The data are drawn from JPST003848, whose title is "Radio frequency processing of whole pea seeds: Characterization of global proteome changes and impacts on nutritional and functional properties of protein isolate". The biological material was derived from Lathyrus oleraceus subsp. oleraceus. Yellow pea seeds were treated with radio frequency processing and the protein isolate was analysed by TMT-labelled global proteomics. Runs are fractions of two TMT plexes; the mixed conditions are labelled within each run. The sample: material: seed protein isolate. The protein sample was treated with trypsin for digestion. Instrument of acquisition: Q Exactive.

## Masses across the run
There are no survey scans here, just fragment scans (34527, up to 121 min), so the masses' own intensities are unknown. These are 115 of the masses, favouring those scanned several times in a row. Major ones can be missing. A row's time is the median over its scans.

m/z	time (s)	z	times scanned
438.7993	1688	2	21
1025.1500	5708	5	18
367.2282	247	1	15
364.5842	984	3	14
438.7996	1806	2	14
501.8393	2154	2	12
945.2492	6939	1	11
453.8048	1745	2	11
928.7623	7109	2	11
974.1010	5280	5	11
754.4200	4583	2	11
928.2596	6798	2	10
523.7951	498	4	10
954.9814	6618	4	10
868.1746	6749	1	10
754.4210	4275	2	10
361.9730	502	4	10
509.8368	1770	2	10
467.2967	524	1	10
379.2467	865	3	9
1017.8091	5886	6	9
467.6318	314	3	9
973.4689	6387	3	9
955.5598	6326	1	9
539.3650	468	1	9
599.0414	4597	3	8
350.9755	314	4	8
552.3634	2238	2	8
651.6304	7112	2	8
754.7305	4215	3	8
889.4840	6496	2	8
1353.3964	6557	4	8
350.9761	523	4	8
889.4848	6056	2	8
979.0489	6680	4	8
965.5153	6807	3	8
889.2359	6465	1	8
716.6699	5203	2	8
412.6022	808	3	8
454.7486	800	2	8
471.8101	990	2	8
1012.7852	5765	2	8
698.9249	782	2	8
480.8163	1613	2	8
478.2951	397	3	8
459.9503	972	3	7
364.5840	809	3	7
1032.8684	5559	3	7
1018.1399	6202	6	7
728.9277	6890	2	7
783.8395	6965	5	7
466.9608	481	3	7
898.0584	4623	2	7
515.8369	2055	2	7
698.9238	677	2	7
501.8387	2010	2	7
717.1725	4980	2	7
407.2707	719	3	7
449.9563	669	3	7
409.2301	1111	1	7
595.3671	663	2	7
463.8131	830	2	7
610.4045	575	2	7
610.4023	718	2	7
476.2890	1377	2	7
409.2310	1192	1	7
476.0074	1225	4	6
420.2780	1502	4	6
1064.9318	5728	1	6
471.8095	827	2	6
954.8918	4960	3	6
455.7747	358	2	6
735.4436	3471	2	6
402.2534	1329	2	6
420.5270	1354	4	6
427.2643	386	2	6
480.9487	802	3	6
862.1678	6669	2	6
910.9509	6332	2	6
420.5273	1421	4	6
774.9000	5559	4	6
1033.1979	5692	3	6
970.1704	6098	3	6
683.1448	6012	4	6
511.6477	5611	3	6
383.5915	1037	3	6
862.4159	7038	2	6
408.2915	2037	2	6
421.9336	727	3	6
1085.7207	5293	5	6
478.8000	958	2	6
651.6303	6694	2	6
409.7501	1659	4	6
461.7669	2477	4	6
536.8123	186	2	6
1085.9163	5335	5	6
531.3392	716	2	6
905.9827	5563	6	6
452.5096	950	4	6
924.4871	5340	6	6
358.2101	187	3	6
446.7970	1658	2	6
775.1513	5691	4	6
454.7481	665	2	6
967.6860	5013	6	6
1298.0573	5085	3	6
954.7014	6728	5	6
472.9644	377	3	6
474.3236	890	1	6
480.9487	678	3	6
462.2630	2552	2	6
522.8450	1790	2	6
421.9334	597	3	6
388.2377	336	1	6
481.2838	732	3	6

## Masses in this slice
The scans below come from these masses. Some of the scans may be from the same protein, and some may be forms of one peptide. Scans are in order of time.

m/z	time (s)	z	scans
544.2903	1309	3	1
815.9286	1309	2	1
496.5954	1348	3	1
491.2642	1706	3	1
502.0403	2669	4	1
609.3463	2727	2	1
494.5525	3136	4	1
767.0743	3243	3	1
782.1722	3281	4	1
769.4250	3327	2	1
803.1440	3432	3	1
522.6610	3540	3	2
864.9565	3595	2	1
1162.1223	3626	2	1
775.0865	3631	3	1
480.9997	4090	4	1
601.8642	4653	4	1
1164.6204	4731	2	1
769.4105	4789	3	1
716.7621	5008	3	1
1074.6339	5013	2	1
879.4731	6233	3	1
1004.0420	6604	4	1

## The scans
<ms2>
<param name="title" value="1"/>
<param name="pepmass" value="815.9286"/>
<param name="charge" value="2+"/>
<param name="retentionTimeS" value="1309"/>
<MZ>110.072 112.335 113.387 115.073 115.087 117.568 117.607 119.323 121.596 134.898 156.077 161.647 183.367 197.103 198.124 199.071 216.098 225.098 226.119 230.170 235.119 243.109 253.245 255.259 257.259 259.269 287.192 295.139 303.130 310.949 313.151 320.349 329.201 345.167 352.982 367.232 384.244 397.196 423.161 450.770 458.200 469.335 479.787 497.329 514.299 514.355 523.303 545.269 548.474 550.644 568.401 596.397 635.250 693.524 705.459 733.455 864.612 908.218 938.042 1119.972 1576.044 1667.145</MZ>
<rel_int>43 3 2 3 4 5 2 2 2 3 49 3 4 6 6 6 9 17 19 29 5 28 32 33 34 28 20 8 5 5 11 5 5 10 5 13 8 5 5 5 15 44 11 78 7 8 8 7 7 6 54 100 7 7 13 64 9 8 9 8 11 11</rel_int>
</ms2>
Fragment annotation: {"156.077": "y1 +H", "243.109": "y2 +S", "458.200": "y4 +SQ", "287.192": "b1 +(tmt)-G", "384.244": "b2 +P", "497.329": "b3 +L", "596.397": "b4 +V", "733.455": "b5 +H", "479.787": "b7++ +PQ", "523.303": "b8++ +S", "225.098": "y2-H2O", "514.299": "b8-H2O++", "469.335": "a3", "568.401": "a4", "705.459": "a5", "198.124": "PQ-CO internal", "216.098": "QS internal", "226.119": "PQ internal", "235.119": "HP internal", "295.139": "PQS-H2O internal", "303.130": "SQS internal", "313.151": "PQS internal", "110.072": "immonium H", "230.170": "whole tag"}
Top hit: (tmt)-GPLVHPQSQSQSH (99%)

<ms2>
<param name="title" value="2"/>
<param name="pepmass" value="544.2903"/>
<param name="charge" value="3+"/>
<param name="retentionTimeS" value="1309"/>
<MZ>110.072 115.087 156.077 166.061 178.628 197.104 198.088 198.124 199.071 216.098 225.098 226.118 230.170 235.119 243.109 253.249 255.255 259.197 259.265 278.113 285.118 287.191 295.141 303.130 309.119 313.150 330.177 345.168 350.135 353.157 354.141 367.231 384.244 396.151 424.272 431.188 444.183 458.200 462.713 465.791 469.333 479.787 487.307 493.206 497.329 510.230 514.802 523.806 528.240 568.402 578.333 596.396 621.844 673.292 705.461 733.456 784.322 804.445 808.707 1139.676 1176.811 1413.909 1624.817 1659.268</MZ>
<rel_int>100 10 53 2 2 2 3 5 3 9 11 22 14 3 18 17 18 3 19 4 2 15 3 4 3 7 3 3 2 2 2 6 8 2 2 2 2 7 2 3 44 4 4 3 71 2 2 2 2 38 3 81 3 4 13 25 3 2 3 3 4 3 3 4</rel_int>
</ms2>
The same neutral mass as scan 1, at another charge and at about the same time. The peaks in common include scan 1's b2, b3, b4, b5, b7++, y1, y2 and y4.
Fragment annotation: {"156.077": "y1 +H", "243.109": "y2 +S", "458.200": "y4 +SQ", "673.292": "y6 +SQ", "287.191": "b1 +(tmt)-G", "384.244": "b2 +P", "497.329": "b3 +L", "596.396": "b4 +V", "733.456": "b5 +H", "367.231": "b5++", "479.787": "b7++ +PQ", "225.098": "y2-H2O", "353.157": "y3-H2O", "354.141": "y3-NH3", "285.118": "y5-NH3++", "784.322": "y7-NH3", "578.333": "b9-H2O++", "621.844": "b10-H2O++", "259.197": "a1", "469.333": "a3", "568.402": "a4", "705.461": "a5", "198.088": "QS-H2O internal", "198.124": "PQ-CO internal", "216.098": "QS internal", "226.118": "PQ internal", "235.119": "HP internal", "295.141": "PQS-H2O internal", "303.130": "SQS internal", "313.150": "PQS internal", "431.188": "QSQS internal", "528.240": "PQSQS internal", "110.072": "immonium H", "230.170": "whole tag"}
Top hit: (tmt)-GPLVHPQSQSQSH (99%)

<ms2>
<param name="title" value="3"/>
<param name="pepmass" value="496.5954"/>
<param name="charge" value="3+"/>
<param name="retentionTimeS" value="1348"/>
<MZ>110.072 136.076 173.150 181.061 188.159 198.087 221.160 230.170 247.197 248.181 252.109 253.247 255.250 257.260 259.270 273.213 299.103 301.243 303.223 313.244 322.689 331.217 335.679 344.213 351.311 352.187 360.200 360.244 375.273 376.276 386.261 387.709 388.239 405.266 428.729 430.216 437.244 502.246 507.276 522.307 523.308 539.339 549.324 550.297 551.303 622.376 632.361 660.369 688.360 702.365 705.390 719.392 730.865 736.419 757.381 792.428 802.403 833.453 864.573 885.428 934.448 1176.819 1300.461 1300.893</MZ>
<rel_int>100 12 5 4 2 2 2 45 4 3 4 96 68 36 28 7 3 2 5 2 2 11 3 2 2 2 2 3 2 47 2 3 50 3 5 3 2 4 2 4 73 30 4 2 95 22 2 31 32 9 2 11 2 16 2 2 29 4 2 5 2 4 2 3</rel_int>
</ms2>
Fragment annotation: {"376.276": "y1 +K(tmt)", "539.339": "y2 +Y", "331.217": "b1 +(tmt)-T", "388.239": "b2 +G", "551.303": "b3 +Y", "688.360": "b4 +H", "802.403": "b5 +N", "522.307": "y2-NH3", "622.376": "y3-CH4SO", "736.419": "y4-CH4SO", "335.679": "b4-H2O++", "303.223": "a1", "360.244": "a2", "523.308": "a3", "660.369": "a4", "252.109": "HN internal", "110.072": "immonium H", "136.076": "immonium Y", "230.170": "whole tag"}
Top hit: (tmt)-TGYHNM(ox)YK(tmt) (99%)

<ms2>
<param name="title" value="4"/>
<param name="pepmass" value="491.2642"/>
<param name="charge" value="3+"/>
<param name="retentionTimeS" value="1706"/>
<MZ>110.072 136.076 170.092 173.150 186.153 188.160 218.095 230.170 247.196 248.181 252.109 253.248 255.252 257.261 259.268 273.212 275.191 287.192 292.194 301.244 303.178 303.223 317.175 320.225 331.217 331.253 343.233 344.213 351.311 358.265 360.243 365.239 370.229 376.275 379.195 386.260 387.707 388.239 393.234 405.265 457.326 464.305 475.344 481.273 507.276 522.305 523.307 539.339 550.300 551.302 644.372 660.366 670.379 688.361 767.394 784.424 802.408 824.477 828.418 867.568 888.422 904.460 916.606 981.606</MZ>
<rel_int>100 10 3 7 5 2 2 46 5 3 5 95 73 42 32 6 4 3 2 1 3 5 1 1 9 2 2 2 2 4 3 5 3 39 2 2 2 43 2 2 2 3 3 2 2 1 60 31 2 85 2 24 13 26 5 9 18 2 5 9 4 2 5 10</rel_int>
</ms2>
Relative to scan 3, the neutral mass is about 15.99 Da lighter. Shared peaks include that scan's b1, b2, b3, b4, b5, y1 and y2.
Fragment annotation: {"376.275": "y1 +K(tmt)", "539.339": "y2 +Y", "670.379": "y3 +M", "784.424": "y4 +N", "331.217": "b1 +(tmt)-T", "388.239": "b2 +G", "551.302": "b3 +Y", "688.361": "b4 +H", "802.408": "b5 +N", "358.265": "y1-H2O", "767.394": "y4-NH3", "904.460": "y5-NH3", "370.229": "b2-H2O", "303.223": "a1", "360.243": "a2", "523.307": "a3", "660.366": "a4", "252.109": "HN internal", "110.072": "immonium H", "136.076": "immonium Y", "230.170": "whole tag"}
Top hit: (tmt)-TGYHNMYK(tmt) (99%)

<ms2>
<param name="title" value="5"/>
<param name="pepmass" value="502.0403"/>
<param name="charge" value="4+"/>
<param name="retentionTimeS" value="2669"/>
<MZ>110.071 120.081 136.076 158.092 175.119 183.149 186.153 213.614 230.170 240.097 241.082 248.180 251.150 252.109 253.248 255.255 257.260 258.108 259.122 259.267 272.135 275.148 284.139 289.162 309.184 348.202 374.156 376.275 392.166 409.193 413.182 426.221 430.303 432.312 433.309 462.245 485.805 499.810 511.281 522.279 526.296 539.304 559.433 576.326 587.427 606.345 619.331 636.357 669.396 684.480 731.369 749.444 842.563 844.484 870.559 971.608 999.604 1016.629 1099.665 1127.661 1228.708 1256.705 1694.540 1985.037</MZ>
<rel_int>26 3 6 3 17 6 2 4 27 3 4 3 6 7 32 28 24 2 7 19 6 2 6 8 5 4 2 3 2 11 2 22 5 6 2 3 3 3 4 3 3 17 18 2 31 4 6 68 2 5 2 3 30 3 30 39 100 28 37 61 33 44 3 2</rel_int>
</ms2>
Fragment annotation: {"175.119": "y1 +R", "289.162": "y2 +N", "426.221": "y3 +H", "213.614": "y3++", "539.304": "y4 +L", "636.357": "y5 +P", "749.444": "y6 +L", "587.427": "b1 +(tmt)-K(tmt)", "684.480": "b2 +P", "870.559": "b3 +W", "999.604": "b4 +E", "1127.661": "b5 +Q", "1256.705": "b6 +E", "158.092": "y1-NH3", "272.135": "y2-NH3", "409.193": "y3-NH3", "522.279": "y4-NH3", "619.331": "y5-NH3", "559.433": "a1", "842.563": "a3", "971.608": "a4", "1099.665": "a5", "1228.708": "a6", "240.097": "EQ-H2O internal", "251.150": "LH internal", "252.109": "HN internal", "258.108": "EQ internal", "284.139": "PW internal", "348.202": "PLH internal", "413.182": "PWE internal", "462.245": "PLHN internal", "110.071": "immonium H", "230.170": "whole tag"}
Top hit: (tmt)-K(tmt)PWEQELPLHNR (99%)

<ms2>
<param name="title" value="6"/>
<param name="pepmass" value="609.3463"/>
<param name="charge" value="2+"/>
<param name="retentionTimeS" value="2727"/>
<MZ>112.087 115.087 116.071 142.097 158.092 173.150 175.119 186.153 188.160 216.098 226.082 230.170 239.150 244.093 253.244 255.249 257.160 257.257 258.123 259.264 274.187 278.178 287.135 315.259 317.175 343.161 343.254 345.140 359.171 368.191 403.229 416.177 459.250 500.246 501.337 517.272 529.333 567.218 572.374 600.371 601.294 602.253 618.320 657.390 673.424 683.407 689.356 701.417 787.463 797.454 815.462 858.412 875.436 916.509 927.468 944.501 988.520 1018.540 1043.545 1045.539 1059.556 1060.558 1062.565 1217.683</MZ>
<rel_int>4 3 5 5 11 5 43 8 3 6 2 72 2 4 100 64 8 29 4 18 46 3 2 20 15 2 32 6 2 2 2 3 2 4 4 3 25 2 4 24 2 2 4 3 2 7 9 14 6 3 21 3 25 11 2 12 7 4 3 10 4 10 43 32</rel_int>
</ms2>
Fragment annotation: {"175.119": "y1 +R", "274.187": "y2 +V", "403.229": "y3 +E", "517.272": "y4 +N", "618.320": "y5 +T", "689.356": "y6 +A", "875.436": "y7 +W", "343.254": "b1 +(tmt)-L", "529.333": "b2 +W", "600.371": "b3 +A", "701.417": "b4 +T", "815.462": "b5 +N", "944.501": "b6 +E", "158.092": "y1-NH3", "257.160": "y2-NH3", "500.246": "y4-NH3", "601.294": "y5-NH3", "858.412": "y7-NH3", "683.407": "b4-H2O", "797.454": "b5-H2O", "927.468": "b6-NH3", "315.259": "a1", "501.337": "a2", "572.374": "a3", "673.424": "a4", "787.463": "a5", "916.509": "a6", "1217.683": "parent", "287.135": "ATN internal", "343.161": "NEV internal", "345.140": "TNE internal", "359.171": "WAT internal", "416.177": "ATNE internal", "112.087": "immonium R-NH3", "230.170": "whole tag"}
Top hit: (tmt)-LWATNEVR (99%)

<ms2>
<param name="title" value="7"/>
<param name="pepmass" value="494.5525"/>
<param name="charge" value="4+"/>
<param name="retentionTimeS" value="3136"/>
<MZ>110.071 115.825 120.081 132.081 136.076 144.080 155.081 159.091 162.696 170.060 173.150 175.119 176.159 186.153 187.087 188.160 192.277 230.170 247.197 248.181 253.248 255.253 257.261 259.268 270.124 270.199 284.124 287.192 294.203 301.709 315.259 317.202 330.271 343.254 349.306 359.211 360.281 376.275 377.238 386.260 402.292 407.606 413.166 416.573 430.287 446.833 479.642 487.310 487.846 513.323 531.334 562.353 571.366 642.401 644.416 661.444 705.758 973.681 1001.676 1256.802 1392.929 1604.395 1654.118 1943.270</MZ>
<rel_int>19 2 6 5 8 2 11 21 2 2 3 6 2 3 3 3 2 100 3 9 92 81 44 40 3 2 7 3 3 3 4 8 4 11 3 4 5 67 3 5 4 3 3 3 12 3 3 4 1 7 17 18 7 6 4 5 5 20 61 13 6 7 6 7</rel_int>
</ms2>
Fragment annotation: {"376.275": "y1 +K(tmt)", "562.353": "y2 +W", "317.202": "b1 +(tmt)-S", "430.287": "b2 +I", "531.334": "b3 +T", "644.416": "b4 +L", "1001.676": "b5 +K(tmt)", "513.323": "b3-H2O", "402.292": "a2", "973.681": "a5", "284.124": "PGE internal", "413.166": "PGEE internal", "159.091": "immonium W", "230.170": "whole tag"}
Top hit: (tmt)-SITLK(tmt)PGEEWK(tmt) (99%)

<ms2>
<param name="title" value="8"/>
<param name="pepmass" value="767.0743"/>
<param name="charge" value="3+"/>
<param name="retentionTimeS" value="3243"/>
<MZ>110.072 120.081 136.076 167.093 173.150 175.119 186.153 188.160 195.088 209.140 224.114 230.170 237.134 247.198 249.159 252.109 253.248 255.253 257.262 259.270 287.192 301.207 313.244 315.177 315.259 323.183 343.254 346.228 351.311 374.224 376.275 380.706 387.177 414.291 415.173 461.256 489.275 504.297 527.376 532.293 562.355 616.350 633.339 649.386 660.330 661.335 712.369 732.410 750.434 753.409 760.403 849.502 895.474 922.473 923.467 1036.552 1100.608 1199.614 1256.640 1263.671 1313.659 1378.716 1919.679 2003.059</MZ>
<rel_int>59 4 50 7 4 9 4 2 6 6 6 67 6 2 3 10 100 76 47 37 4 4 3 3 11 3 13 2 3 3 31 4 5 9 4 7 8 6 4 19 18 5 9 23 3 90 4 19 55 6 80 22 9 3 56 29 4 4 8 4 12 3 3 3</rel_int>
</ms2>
Fragment annotation: {"376.275": "y1 +K(tmt)", "562.355": "y2 +W", "649.386": "y3 +S", "750.434": "y4 +T", "849.502": "y5 +V", "1100.608": "y8 +GGH", "1263.671": "y9 +Y", "287.192": "b1 +(tmt)-G", "374.224": "b2 +S", "461.256": "b3 +S", "532.293": "b4 +A", "661.335": "b5 +E", "760.403": "b6 +V", "923.467": "b7 +Y", "1036.552": "b8 +L", "1199.614": "b9 +Y", "1256.640": "b10 +G", "1313.659": "b11 +G", "346.228": "a2", "504.297": "a4", "633.339": "a5", "732.410": "a6", "895.474": "a7", "167.093": "GH-CO internal", "195.088": "GH internal", "209.140": "HV-CO internal", "237.134": "HV internal", "252.109": "GGH internal", "415.173": "YGGH internal", "110.072": "immonium H", "136.076": "immonium Y", "230.170": "whole tag"}
Top hit: (tmt)-GSSAEVYLYGGHVTSWK(tmt) (99%)

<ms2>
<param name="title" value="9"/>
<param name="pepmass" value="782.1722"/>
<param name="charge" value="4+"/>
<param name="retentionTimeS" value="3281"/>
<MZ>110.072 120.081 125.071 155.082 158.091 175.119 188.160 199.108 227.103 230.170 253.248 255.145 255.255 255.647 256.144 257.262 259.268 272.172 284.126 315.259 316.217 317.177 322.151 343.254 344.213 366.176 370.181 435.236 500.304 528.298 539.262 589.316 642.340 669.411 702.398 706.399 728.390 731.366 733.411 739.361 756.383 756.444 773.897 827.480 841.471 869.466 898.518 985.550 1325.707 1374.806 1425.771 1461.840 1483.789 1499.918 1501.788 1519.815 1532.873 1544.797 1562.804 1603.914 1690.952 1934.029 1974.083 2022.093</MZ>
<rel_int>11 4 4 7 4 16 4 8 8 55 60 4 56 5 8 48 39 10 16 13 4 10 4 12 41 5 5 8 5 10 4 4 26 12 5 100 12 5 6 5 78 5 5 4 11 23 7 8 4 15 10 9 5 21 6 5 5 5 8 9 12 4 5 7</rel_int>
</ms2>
Fragment annotation: {"175.119": "y1 +R", "272.172": "y2 +P", "706.399": "y6", "1374.806": "y10", "1461.840": "y11 +S", "1532.873": "y12 +A", "1603.914": "y13 +A", "1690.952": "y14 +S", "1974.083": "y16 +PW", "344.213": "b1 +(tmt)-N", "528.298": "b3 +PS", "642.340": "b4 +N", "756.383": "b5 +N", "869.466": "b6 +L", "158.091": "y1-NH3", "255.145": "y2-NH3", "739.361": "b5-NH3", "316.217": "a1", "500.304": "a3", "728.390": "a5", "841.471": "a6", "155.082": "GP internal", "199.108": "PE-CO internal", "227.103": "PE internal", "284.126": "PEG internal", "322.151": "PSH internal", "435.236": "PSHL internal", "669.411": "PVK(tmt)D internal", "110.072": "immonium H", "230.170": "whole tag"}
Top hit: (tmt)-NPSNNLPEGPWSAASPVK(tmt)DPSHLPR (99%)

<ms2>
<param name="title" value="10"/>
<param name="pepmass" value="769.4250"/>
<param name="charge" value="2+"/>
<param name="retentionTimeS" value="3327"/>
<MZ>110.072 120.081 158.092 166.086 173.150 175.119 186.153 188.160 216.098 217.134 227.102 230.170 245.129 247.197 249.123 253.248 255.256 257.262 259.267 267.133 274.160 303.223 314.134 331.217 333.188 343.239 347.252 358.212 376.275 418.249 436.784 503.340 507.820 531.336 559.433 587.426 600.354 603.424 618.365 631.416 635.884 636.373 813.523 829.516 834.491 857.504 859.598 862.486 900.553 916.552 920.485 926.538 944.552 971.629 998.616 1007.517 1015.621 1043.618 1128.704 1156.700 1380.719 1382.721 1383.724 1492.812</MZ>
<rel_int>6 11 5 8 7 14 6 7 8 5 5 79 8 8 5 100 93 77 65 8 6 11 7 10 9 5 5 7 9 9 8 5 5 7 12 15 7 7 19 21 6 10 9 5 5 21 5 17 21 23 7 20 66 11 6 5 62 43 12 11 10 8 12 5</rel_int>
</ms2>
Fragment annotation: {"175.119": "y1 +R", "333.188": "y3 +AS", "920.485": "y8", "1007.517": "y9 +S", "331.217": "b1 +(tmt)-T", "418.249": "b2 +S", "531.336": "b3 +L", "618.365": "b4 +S", "862.486": "b6 +PF", "158.092": "y1-NH3", "600.354": "b4-H2O", "303.223": "a1", "503.340": "a3", "834.491": "a6", "120.081": "immonium F", "230.170": "whole tag"}
Top hit: (tmt)-TSLSPFITEASR (90%)

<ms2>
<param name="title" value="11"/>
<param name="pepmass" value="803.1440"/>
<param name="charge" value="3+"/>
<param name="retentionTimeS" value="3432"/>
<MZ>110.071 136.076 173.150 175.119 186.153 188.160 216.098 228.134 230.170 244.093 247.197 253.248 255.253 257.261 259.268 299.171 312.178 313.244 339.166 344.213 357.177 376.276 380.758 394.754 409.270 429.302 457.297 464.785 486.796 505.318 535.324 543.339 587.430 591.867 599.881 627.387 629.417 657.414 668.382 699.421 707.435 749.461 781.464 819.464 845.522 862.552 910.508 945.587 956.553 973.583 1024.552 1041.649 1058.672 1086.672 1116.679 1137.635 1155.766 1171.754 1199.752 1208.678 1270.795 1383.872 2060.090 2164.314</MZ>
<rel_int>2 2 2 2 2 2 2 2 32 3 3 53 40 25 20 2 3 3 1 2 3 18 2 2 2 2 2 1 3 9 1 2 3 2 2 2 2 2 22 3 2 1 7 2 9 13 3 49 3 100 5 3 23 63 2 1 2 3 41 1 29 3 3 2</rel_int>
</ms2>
Fragment annotation: {"376.276": "y1 +K(tmt)", "505.318": "y2 +E", "668.382": "y3 +Y", "781.464": "y4 +I", "910.508": "y5 +E", "1024.552": "y6 +N", "1137.635": "y7 +I", "1208.678": "y8 +A", "587.430": "b1 +(tmt)-K(tmt)", "394.754": "b3++ +SN", "845.522": "b4 +G", "973.583": "b5 +Q", "1086.672": "b6 +I", "1199.752": "b7 +L", "1270.795": "b8 +A", "1383.872": "b9 +I", "749.461": "b10++ +N", "956.553": "b5-NH3", "535.324": "b6-NH3++", "591.867": "b7-NH3++", "627.387": "b8-NH3++", "945.587": "a5", "1058.672": "a6", "1171.754": "a7", "216.098": "NE-CO internal", "228.134": "IN internal", "244.093": "NE internal", "299.171": "GQI internal", "339.166": "INE-H2O internal", "357.177": "INE internal", "136.076": "immonium Y", "230.170": "whole tag"}
Top hit: (tmt)-K(tmt)SNGQILAINEIYEK(tmt) (99%)

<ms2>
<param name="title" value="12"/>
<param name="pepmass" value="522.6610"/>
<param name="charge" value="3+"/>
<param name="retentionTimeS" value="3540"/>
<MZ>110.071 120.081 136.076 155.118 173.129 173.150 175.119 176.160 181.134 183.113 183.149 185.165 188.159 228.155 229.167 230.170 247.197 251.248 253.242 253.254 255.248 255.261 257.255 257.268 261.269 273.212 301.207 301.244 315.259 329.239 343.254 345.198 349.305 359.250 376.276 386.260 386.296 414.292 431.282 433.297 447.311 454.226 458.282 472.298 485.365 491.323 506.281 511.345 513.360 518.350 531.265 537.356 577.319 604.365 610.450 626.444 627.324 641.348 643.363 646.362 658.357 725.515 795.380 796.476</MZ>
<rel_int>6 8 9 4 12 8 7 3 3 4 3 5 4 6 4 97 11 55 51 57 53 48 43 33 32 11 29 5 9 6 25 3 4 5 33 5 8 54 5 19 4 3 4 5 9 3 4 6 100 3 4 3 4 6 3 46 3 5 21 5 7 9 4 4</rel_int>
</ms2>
Fragment annotation: no assignments
Top hit: unassigned

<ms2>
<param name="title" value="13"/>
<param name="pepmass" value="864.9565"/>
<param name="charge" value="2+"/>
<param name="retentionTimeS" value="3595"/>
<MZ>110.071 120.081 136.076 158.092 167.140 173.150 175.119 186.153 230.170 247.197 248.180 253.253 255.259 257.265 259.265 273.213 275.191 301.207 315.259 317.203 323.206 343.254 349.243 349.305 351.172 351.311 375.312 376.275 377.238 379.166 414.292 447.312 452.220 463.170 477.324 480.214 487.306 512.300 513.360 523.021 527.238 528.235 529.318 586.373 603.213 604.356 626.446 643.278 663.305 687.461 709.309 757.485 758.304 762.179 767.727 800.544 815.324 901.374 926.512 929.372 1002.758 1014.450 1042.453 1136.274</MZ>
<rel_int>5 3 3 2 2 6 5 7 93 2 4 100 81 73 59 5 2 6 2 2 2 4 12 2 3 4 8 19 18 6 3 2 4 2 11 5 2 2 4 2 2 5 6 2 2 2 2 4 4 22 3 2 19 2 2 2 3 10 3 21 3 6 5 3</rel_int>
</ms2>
Fragment annotation: {"376.275": "y1 +K[+229.1629]", "477.324": "y2 +T", "687.461": "y4 +PI", "800.544": "y5 +L", "379.166": "b1 +[+229.1629]-C[+45.9877]", "480.214": "b2 +T", "643.278": "b3 +Y", "758.304": "b4 +D", "815.324": "b5 +G", "929.372": "b6 +N", "1042.453": "b7 +L", "351.172": "a1", "452.220": "a2", "901.374": "a6", "136.076": "immonium Y", "230.170": "whole tag"}
Top hit: [+229.1629]-C[+45.9877]TYDGNLPITK[+229.1629] (90%)

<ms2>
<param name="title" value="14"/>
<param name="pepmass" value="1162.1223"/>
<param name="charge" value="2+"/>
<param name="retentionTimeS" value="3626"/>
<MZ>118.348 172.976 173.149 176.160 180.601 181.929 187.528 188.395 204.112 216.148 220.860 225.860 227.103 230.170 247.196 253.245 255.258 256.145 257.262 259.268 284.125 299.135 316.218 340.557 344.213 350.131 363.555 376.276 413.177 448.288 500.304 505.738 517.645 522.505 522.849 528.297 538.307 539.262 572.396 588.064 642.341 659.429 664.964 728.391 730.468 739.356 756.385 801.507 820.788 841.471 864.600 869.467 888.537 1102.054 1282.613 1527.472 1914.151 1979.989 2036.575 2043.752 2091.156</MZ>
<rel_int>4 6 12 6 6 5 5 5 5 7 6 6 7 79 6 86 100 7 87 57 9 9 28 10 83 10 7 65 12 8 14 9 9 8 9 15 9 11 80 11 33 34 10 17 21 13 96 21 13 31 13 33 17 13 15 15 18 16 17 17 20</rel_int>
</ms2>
Compared with scan 9, the neutral mass is about 802.43 Da lighter. The peaks in common include that scan's b1, b3, b4, b5 and b6. Shifted by that mass: that scan's y14 to 888.537 (y7 here).
Fragment annotation: {"376.276": "y1 +K(tmt)", "572.396": "y3 +PV", "659.429": "y4 +S", "730.468": "y5 +A", "801.507": "y6 +A", "888.537": "y7 +S", "344.213": "b1 +(tmt)-N", "528.297": "b3 +PS", "642.341": "b4 +N", "756.385": "b5 +N", "869.467": "b6 +L", "739.356": "b5-NH3", "316.218": "a1", "500.304": "a3", "728.391": "a5", "841.471": "a6", "227.103": "PE internal", "284.125": "PEG internal", "299.135": "PSN internal", "413.177": "PSNN internal", "230.170": "whole tag"}
Top hit: (tmt)-NPSNNLPEGPWSAASPVK(tmt) (99%)

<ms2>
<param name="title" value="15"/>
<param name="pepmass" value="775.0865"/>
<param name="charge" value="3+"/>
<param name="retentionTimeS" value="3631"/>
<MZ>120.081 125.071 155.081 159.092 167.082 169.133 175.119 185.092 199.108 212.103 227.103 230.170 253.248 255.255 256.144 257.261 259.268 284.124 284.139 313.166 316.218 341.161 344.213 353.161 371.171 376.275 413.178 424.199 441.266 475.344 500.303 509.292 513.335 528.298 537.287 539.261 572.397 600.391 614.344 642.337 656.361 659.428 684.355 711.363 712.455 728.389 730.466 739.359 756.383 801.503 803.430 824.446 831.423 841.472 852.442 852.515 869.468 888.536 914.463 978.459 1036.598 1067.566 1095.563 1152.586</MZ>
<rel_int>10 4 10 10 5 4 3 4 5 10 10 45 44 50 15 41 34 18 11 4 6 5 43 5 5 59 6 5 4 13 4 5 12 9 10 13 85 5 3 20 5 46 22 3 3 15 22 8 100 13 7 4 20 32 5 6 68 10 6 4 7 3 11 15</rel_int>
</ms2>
The same neutral mass as scan 14, at another charge and at about the same time. Shared peaks include scan 14's b5, b6, y1, y3, y4, y5, y6 and y7.
Fragment annotation: {"376.275": "y1 +K(tmt)", "475.344": "y2 +V", "572.397": "y3 +P", "659.428": "y4 +S", "730.466": "y5 +A", "801.503": "y6 +A", "888.536": "y7 +S", "344.213": "b1 +(tmt)-N", "441.266": "b2 +P", "528.298": "b3 +S", "642.337": "b4 +N", "756.383": "b5 +N", "869.468": "b6 +L", "1095.563": "b8 +PE", "1152.586": "b9 +G", "712.455": "y5-H2O", "739.359": "b5-NH3", "852.442": "b6-NH3", "316.218": "a1", "500.303": "a3", "614.344": "a4", "728.389": "a5", "841.472": "a6", "1067.566": "a8", "155.081": "GP internal", "167.082": "PS-H2O internal", "185.092": "PS internal", "199.108": "PE-CO internal", "227.103": "PE internal", "256.144": "PW-CO internal", "284.124": "PEG internal", "284.139": "PW internal", "341.161": "GPW internal", "353.161": "PWS-H2O internal", "371.171": "PWS internal", "413.178": "PSNN internal", "159.092": "immonium W", "230.170": "whole tag"}
Top hit: (tmt)-NPSNNLPEGPWSAASPVK(tmt) (99%)
Likely also present: (tmt)-SGYFFM(ox)PNVPSPIEHK(tmt) (3+, m/z 775.41): y2 513.335, b3 537.287, b4 684.355, b5 831.423, y5 852.515, b6 978.459, y7 1036.598

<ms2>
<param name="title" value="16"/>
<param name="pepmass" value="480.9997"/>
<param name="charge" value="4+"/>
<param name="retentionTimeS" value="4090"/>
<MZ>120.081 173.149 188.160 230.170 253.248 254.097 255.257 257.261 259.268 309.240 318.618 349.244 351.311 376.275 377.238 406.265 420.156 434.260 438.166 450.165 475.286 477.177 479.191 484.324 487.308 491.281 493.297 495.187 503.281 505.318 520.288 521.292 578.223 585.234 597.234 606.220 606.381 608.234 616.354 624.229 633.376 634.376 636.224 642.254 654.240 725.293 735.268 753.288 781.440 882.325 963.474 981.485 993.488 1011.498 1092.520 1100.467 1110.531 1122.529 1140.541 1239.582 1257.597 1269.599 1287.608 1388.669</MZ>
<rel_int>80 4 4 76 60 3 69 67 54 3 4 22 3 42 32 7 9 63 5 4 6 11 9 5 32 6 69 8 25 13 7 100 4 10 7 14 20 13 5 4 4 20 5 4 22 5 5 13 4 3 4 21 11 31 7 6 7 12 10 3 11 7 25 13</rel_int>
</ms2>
Fragment annotation: no assignments
Top hit: no reliable match

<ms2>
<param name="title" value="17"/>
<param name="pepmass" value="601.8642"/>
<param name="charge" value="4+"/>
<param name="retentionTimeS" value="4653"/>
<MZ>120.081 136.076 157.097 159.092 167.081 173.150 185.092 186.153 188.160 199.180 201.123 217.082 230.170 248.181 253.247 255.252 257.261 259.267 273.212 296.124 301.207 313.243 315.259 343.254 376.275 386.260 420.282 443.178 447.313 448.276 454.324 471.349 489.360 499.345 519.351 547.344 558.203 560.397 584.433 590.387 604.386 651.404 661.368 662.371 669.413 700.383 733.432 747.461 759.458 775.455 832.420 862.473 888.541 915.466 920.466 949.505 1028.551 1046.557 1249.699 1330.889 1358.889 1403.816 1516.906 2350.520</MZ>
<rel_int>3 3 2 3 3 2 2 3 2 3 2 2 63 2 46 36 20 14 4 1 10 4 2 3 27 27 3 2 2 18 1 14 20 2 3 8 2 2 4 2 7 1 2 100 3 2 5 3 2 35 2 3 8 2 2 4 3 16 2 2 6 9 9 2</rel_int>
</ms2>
Fragment annotation: {"376.275": "y1 +K(tmt)", "489.360": "y2 +L", "604.386": "y3 +D", "733.432": "y4 +E", "862.473": "y5 +E", "949.505": "y6 +S", "1046.557": "y7 +P", "1403.816": "y8 +K(tmt)", "1516.906": "y9 +L", "301.207": "b1 +(tmt)-A", "448.276": "b2 +F", "547.344": "b3 +V", "662.371": "b4 +D", "775.455": "b5 +L", "888.541": "b6 +I", "1358.889": "b8 +LK(tmt)", "471.349": "y2-H2O", "1028.551": "y7-H2O", "273.212": "a1", "420.282": "a2", "519.351": "a3", "747.461": "a5", "1330.889": "a8", "157.097": "PS-CO internal", "167.081": "PS-H2O internal", "185.092": "PS internal", "217.082": "SE internal", "443.178": "PSEE internal", "558.203": "PSEED internal", "584.433": "ILK(tmt) internal", "120.081": "immonium F", "230.170": "whole tag"}
Top hit: (tmt)-AFVDLILK(tmt)PSEEDLK(tmt) (99%)

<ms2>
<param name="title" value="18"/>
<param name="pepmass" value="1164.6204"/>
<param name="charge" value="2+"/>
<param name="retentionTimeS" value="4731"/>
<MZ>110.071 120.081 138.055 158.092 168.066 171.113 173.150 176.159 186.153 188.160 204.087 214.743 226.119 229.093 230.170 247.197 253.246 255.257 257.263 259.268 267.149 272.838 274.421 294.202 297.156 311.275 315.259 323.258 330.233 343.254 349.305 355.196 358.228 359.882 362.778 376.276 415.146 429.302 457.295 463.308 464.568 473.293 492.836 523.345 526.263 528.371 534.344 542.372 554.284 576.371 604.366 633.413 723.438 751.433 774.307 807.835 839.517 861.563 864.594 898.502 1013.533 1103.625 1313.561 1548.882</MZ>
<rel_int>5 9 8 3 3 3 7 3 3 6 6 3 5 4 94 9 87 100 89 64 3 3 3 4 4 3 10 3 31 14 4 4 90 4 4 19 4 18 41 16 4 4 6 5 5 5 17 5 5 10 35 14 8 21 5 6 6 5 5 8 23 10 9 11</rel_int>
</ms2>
Fragment annotation: {"376.276": "y1 +K(tmt)", "463.308": "y2 +S", "534.344": "y3 +A", "633.413": "y4 +V", "1103.625": "y9", "358.228": "b1 +(tmt)-Q", "457.295": "b2 +V", "604.366": "b3 +F", "751.433": "b4 +F", "898.502": "b5 +F", "1013.533": "b6 +D", "330.233": "a1", "429.302": "a2", "576.371": "a3", "723.438": "a4", "229.093": "GNG internal", "120.081": "immonium F", "230.170": "whole tag"}
Top hit: (tmt)-QVFFFDPDGNGLEVASK(tmt) (99%)

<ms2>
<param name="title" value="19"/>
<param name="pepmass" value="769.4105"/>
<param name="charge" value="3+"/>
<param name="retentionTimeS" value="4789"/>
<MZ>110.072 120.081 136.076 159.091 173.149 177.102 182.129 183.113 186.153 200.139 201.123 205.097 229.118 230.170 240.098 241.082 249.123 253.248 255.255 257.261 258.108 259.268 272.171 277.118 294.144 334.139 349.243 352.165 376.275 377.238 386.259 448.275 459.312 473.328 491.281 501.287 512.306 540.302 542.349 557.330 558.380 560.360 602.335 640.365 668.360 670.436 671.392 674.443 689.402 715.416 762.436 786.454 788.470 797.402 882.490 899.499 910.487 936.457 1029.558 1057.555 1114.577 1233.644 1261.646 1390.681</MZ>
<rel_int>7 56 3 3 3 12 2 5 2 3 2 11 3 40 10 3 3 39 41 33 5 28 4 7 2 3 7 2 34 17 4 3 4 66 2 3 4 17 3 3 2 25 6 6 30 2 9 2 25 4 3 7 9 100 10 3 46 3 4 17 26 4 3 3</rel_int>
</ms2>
Fragment annotation: {"376.275": "y1 +K(tmt)", "473.328": "y2 +P", "560.360": "y3 +S", "689.402": "y4 +E", "788.470": "y5 +V", "377.238": "b1 +(tmt)-F", "540.302": "b2 +Y", "668.360": "b3 +Q", "797.402": "b4 +E", "910.487": "b5 +I", "1057.555": "b6 +F", "1114.577": "b7 +G", "1261.646": "b8 +F", "1390.681": "b9 +E", "542.349": "y3-H2O", "272.171": "y3-NH3++", "671.392": "y4-H2O", "899.499": "y6-NH3", "349.243": "a1", "512.306": "a2", "640.365": "a3", "882.490": "a5", "1029.558": "a6", "1233.644": "a8", "177.102": "FG-CO internal", "201.123": "VE-CO internal", "205.097": "FG internal", "229.118": "VE internal", "240.098": "QE-H2O internal", "249.123": "FE-CO internal", "258.108": "QE internal", "277.118": "FE internal", "334.139": "GFE internal", "352.165": "FGF internal", "120.081": "immonium F", "136.076": "immonium Y", "230.170": "whole tag"}
Top hit: (tmt)-FYQEIFGFEQVESPK(tmt) (99%)

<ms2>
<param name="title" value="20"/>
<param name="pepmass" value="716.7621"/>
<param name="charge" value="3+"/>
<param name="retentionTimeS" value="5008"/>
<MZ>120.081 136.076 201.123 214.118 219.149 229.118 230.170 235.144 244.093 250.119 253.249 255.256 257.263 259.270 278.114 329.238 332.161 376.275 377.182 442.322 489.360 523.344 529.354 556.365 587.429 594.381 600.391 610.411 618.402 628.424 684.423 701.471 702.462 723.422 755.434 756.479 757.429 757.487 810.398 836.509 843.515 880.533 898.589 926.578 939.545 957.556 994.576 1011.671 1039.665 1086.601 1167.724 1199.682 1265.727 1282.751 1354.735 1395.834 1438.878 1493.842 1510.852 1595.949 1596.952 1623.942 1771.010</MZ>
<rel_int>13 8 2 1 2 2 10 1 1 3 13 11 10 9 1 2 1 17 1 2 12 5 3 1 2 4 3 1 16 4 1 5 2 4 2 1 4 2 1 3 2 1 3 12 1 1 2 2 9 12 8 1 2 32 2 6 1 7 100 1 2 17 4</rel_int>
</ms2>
Fragment annotation: {"376.275": "y1 +K(tmt)", "523.344": "y2 +F", "594.381": "y3 +A", "723.422": "y4 +E", "836.509": "y5 +L", "329.238": "b1 +(tmt)-V", "442.322": "b2 +I", "529.354": "b3 +S", "628.424": "b4 +V", "756.479": "b5 +Q", "843.515": "b6 +S", "957.556": "b7 +N", "1086.601": "b8 +E", "1199.682": "b9 +L", "610.411": "b4-H2O", "939.545": "b7-H2O", "120.081": "immonium F", "230.170": "whole tag"}
Top hit: (tmt)-VISVQSNELILEAFK(tmt) (99%)
Likely also present: (tmt)-K(tmt)NPQLQDLDIFVNYVEIK(tmt) (4+, m/z 716.67): y2 489.360, y3 618.402, b2 701.471, y5 880.533, b4 926.578, y6 994.576, b5 1039.665, b6 1167.724, b7 1282.751, b8 1395.834, b9 1510.852, b10 1623.942, b11 1771.010

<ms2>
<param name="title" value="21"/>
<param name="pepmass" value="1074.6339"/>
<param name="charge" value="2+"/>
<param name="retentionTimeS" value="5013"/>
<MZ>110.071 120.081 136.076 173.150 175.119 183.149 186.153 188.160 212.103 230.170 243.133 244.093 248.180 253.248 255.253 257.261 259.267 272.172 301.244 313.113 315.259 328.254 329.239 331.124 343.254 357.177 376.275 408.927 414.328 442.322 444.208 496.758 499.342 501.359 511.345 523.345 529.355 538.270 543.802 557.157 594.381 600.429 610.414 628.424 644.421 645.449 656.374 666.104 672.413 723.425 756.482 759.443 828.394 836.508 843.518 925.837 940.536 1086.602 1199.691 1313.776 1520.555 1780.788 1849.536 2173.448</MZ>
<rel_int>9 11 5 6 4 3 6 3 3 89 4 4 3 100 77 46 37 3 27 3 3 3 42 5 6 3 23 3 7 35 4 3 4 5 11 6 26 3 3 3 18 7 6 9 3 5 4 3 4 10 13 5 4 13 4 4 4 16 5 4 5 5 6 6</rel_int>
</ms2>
Same neutral mass as scan 20, in a different charge state and at about the same time. Shared peaks include that scan's b6, b8, b9, y1, y2, y3, y4 and y5.
Fragment annotation: {"376.275": "y1 +K(tmt)", "523.345": "y2 +F", "594.381": "y3 +A", "723.425": "y4 +E", "836.508": "y5 +L", "329.239": "b1 +(tmt)-V", "442.322": "b2 +I", "529.355": "b3 +S", "628.424": "b4 +V", "756.482": "b5 +Q", "843.518": "b6 +S", "1086.602": "b8 +NE", "1199.691": "b9 +L", "511.345": "b3-H2O", "610.414": "b4-H2O", "940.536": "b7-NH3", "301.244": "a1", "414.328": "a2", "501.359": "a3", "600.429": "a4", "313.113": "SNE-H2O internal", "331.124": "SNE internal", "357.177": "NEL internal", "444.208": "SNEL internal", "120.081": "immonium F", "230.170": "whole tag"}
Top hit: (tmt)-VISVQSNELILEAFK(tmt) (99%)

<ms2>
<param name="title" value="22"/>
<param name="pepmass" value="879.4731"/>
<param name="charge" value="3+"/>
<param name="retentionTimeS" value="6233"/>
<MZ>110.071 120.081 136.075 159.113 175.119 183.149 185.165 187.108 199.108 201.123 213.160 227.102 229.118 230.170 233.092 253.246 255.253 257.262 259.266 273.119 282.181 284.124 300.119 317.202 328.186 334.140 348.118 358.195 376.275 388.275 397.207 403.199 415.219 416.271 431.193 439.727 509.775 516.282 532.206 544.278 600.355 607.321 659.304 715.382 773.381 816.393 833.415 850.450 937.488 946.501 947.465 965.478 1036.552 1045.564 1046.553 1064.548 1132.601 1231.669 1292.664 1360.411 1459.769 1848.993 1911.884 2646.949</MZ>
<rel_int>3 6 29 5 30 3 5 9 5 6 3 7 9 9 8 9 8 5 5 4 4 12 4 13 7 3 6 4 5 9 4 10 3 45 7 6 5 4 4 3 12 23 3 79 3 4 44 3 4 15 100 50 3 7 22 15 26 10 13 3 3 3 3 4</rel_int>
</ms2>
Fragment annotation: {"175.119": "y1 +R", "607.321": "y5", "833.415": "y7 +PE", "946.501": "y8 +L", "1045.564": "y9 +V", "1132.601": "y10 +S", "1231.669": "y11 +V", "1459.769": "y13 +DL", "317.202": "b1 +(tmt)-S", "416.271": "b2 +V", "600.355": "b4 +PS", "715.382": "b5 +D", "965.478": "b7 +YS", "1064.548": "b8 +V", "1292.664": "b10 +LD", "273.119": "y2-NH3", "816.393": "y7-NH3", "947.465": "b7-H2O", "388.275": "a2", "937.488": "a7", "1036.552": "a8", "159.113": "SV-CO internal", "185.165": "VL-CO internal", "187.108": "SV internal", "199.108": "PE-CO internal", "201.123": "LD-CO internal", "213.160": "VL internal", "227.102": "PE internal", "229.118": "LD internal", "284.124": "PEG internal", "300.119": "PSD internal", "328.186": "VLD internal", "334.140": "EGF internal", "397.207": "LPEG internal", "415.219": "SVLD internal", "431.193": "PEGF internal", "544.278": "PEGFL internal", "659.304": "PEGFLD internal", "120.081": "immonium F", "136.075": "immonium Y", "230.170": "whole tag"}
Top hit: (tmt)-SVPSDYSVLDLVSVLPEGFLDR (99%)

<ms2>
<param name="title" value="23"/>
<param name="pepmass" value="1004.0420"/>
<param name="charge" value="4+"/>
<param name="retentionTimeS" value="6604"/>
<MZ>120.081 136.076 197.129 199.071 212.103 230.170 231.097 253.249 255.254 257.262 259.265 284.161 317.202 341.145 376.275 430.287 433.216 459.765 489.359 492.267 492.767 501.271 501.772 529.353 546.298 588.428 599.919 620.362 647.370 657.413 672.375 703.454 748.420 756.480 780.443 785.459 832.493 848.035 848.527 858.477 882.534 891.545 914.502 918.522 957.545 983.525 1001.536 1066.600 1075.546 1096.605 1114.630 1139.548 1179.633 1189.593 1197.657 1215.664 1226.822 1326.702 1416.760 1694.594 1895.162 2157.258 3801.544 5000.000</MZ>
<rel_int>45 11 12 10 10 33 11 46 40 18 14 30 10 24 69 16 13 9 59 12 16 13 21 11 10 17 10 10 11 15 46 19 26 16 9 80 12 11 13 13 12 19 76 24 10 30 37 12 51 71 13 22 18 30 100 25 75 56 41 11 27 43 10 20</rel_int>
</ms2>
Fragment annotation: {"376.275": "y1 +K(tmt)", "489.359": "y2 +L", "588.428": "y3 +V", "703.454": "y4 +D", "832.493": "y5 +E", "1066.600": "y7 +SF", "317.202": "b1 +(tmt)-S", "430.287": "b2 +I", "529.353": "b3 +V", "657.413": "b4 +Q", "756.480": "b5 +V", "1226.822": "b7 +LK(tmt)", "891.545": "b12++", "1895.162": "b13 +L", "2157.258": "b15 +FD", "882.534": "b12-H2O++", "341.145": "PNE internal", "120.081": "immonium F", "230.170": "whole tag"}
Top hit: (tmt)-SIVQVLK(tmt)PELESLFDSTPNEFDSFEDVLK(tmt) (99%)

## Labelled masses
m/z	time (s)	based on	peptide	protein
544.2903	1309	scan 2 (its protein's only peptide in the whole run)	(tmt)-GPLVHPQSQSQSH	LEGK (rests on one peptide)
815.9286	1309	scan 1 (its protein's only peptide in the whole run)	(tmt)-GPLVHPQSQSQSH	LEGK (rests on one peptide)
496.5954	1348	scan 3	(tmt)-TGYHNM(ox)YK(tmt)	60S ribosomal protein L18a-2 (A0A9D5GZV6)
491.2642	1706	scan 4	(tmt)-TGYHNMYK(tmt)	60S ribosomal protein L18a-2 (A0A9D5GZV6)
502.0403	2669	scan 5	(tmt)-K(tmt)PWEQELPLHNR	Formamidase (A0A9D4XB55)
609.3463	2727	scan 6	(tmt)-LWATNEVR	60S ribosomal protein L18a-2 (A0A9D5GZV6)
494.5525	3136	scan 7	(tmt)-SITLK(tmt)PGEEWK(tmt)	glucose-6-phosphate 1-epimerase (A0A9D5GYM1)
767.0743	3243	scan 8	(tmt)-GSSAEVYLYGGHVTSWK(tmt)	glucose-6-phosphate 1-epimerase (A0A9D5GYM1)
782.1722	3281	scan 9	(tmt)-NPSNNLPEGPWSAASPVK(tmt)DPSHLPR	VOC domain-containing protein (A0A9D4XQY0)
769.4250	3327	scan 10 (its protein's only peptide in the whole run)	(tmt)-TSLSPFITEASR	Uncharacterized protein (A0A9D4Y9Z5) (rests on one peptide)
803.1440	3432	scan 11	(tmt)-K(tmt)SNGQILAINEIYEK(tmt)	60S ribosomal protein L18a-2 (A0A9D5GZV6)
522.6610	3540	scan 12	unlabelled	-
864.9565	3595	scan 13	[+229.1629]-C[+45.9877]TYDGNLPITK[+229.1629]	Formamidase (A0A9D4XB55)
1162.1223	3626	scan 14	(tmt)-NPSNNLPEGPWSAASPVK(tmt)	VOC domain-containing protein (A0A9D4XQY0)
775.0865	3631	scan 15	(tmt)-NPSNNLPEGPWSAASPVK(tmt)	VOC domain-containing protein (A0A9D4XQY0)
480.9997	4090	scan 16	unlabelled	-
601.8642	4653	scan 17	(tmt)-AFVDLILK(tmt)PSEEDLK(tmt)	glucose-6-phosphate 1-epimerase (A0A9D5GYM1)
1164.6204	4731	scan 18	(tmt)-QVFFFDPDGNGLEVASK(tmt)	VOC domain-containing protein (A0A9D4XQY0)
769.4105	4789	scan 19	(tmt)-FYQEIFGFEQVESPK(tmt)	VOC domain-containing protein (A0A9D4XQY0)
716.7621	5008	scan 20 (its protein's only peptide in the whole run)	(tmt)-VISVQSNELILEAFK(tmt)	SNF1- protein kinase regulatory subunit gamma-1-like (A0A9D5BC72) (rests on one peptide)
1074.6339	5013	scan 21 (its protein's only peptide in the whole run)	(tmt)-VISVQSNELILEAFK(tmt)	SNF1- protein kinase regulatory subunit gamma-1-like (A0A9D5BC72) (rests on one peptide)
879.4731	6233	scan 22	(tmt)-SVPSDYSVLDLVSVLPEGFLDR	Glycosyltransferase (A0A9D4Y574)
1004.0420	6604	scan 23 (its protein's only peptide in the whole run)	(tmt)-SIVQVLK(tmt)PELESLFDSTPNEFDSFEDVLK(tmt)	Lipoxygenase (A0A9D4WAL4) (rests on one peptide)

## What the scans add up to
- Scans 3, 4, 6 and 11: 3 peptides of 60S ribosomal protein L18a-2 (KIW84_015067, A0A9D5GZV6). These scans cover residues 64-71, 88-102 and 120-127 of its 211 residues.
- Scans 5 and 13: 2 peptides of Formamidase (KIW84_042526, A0A9D4XB55). These scans cover residues 17-28 and 436-446 of its 452 residues.
- Scans 7, 8 and 17: 3 peptides of glucose-6-phosphate 1-epimerase (KIW84_014049, A0A9D5GYM1). These scans cover residues 36-52, 119-133 and 287-297 of its 323 residues.
- Scans 9, 14, 15, 18 and 19: 4 peptides of VOC domain-containing protein (KIW84_046429, A0A9D4XQY0). These scans cover residues 39-53, 77-101 and 138-154 of its 193 residues.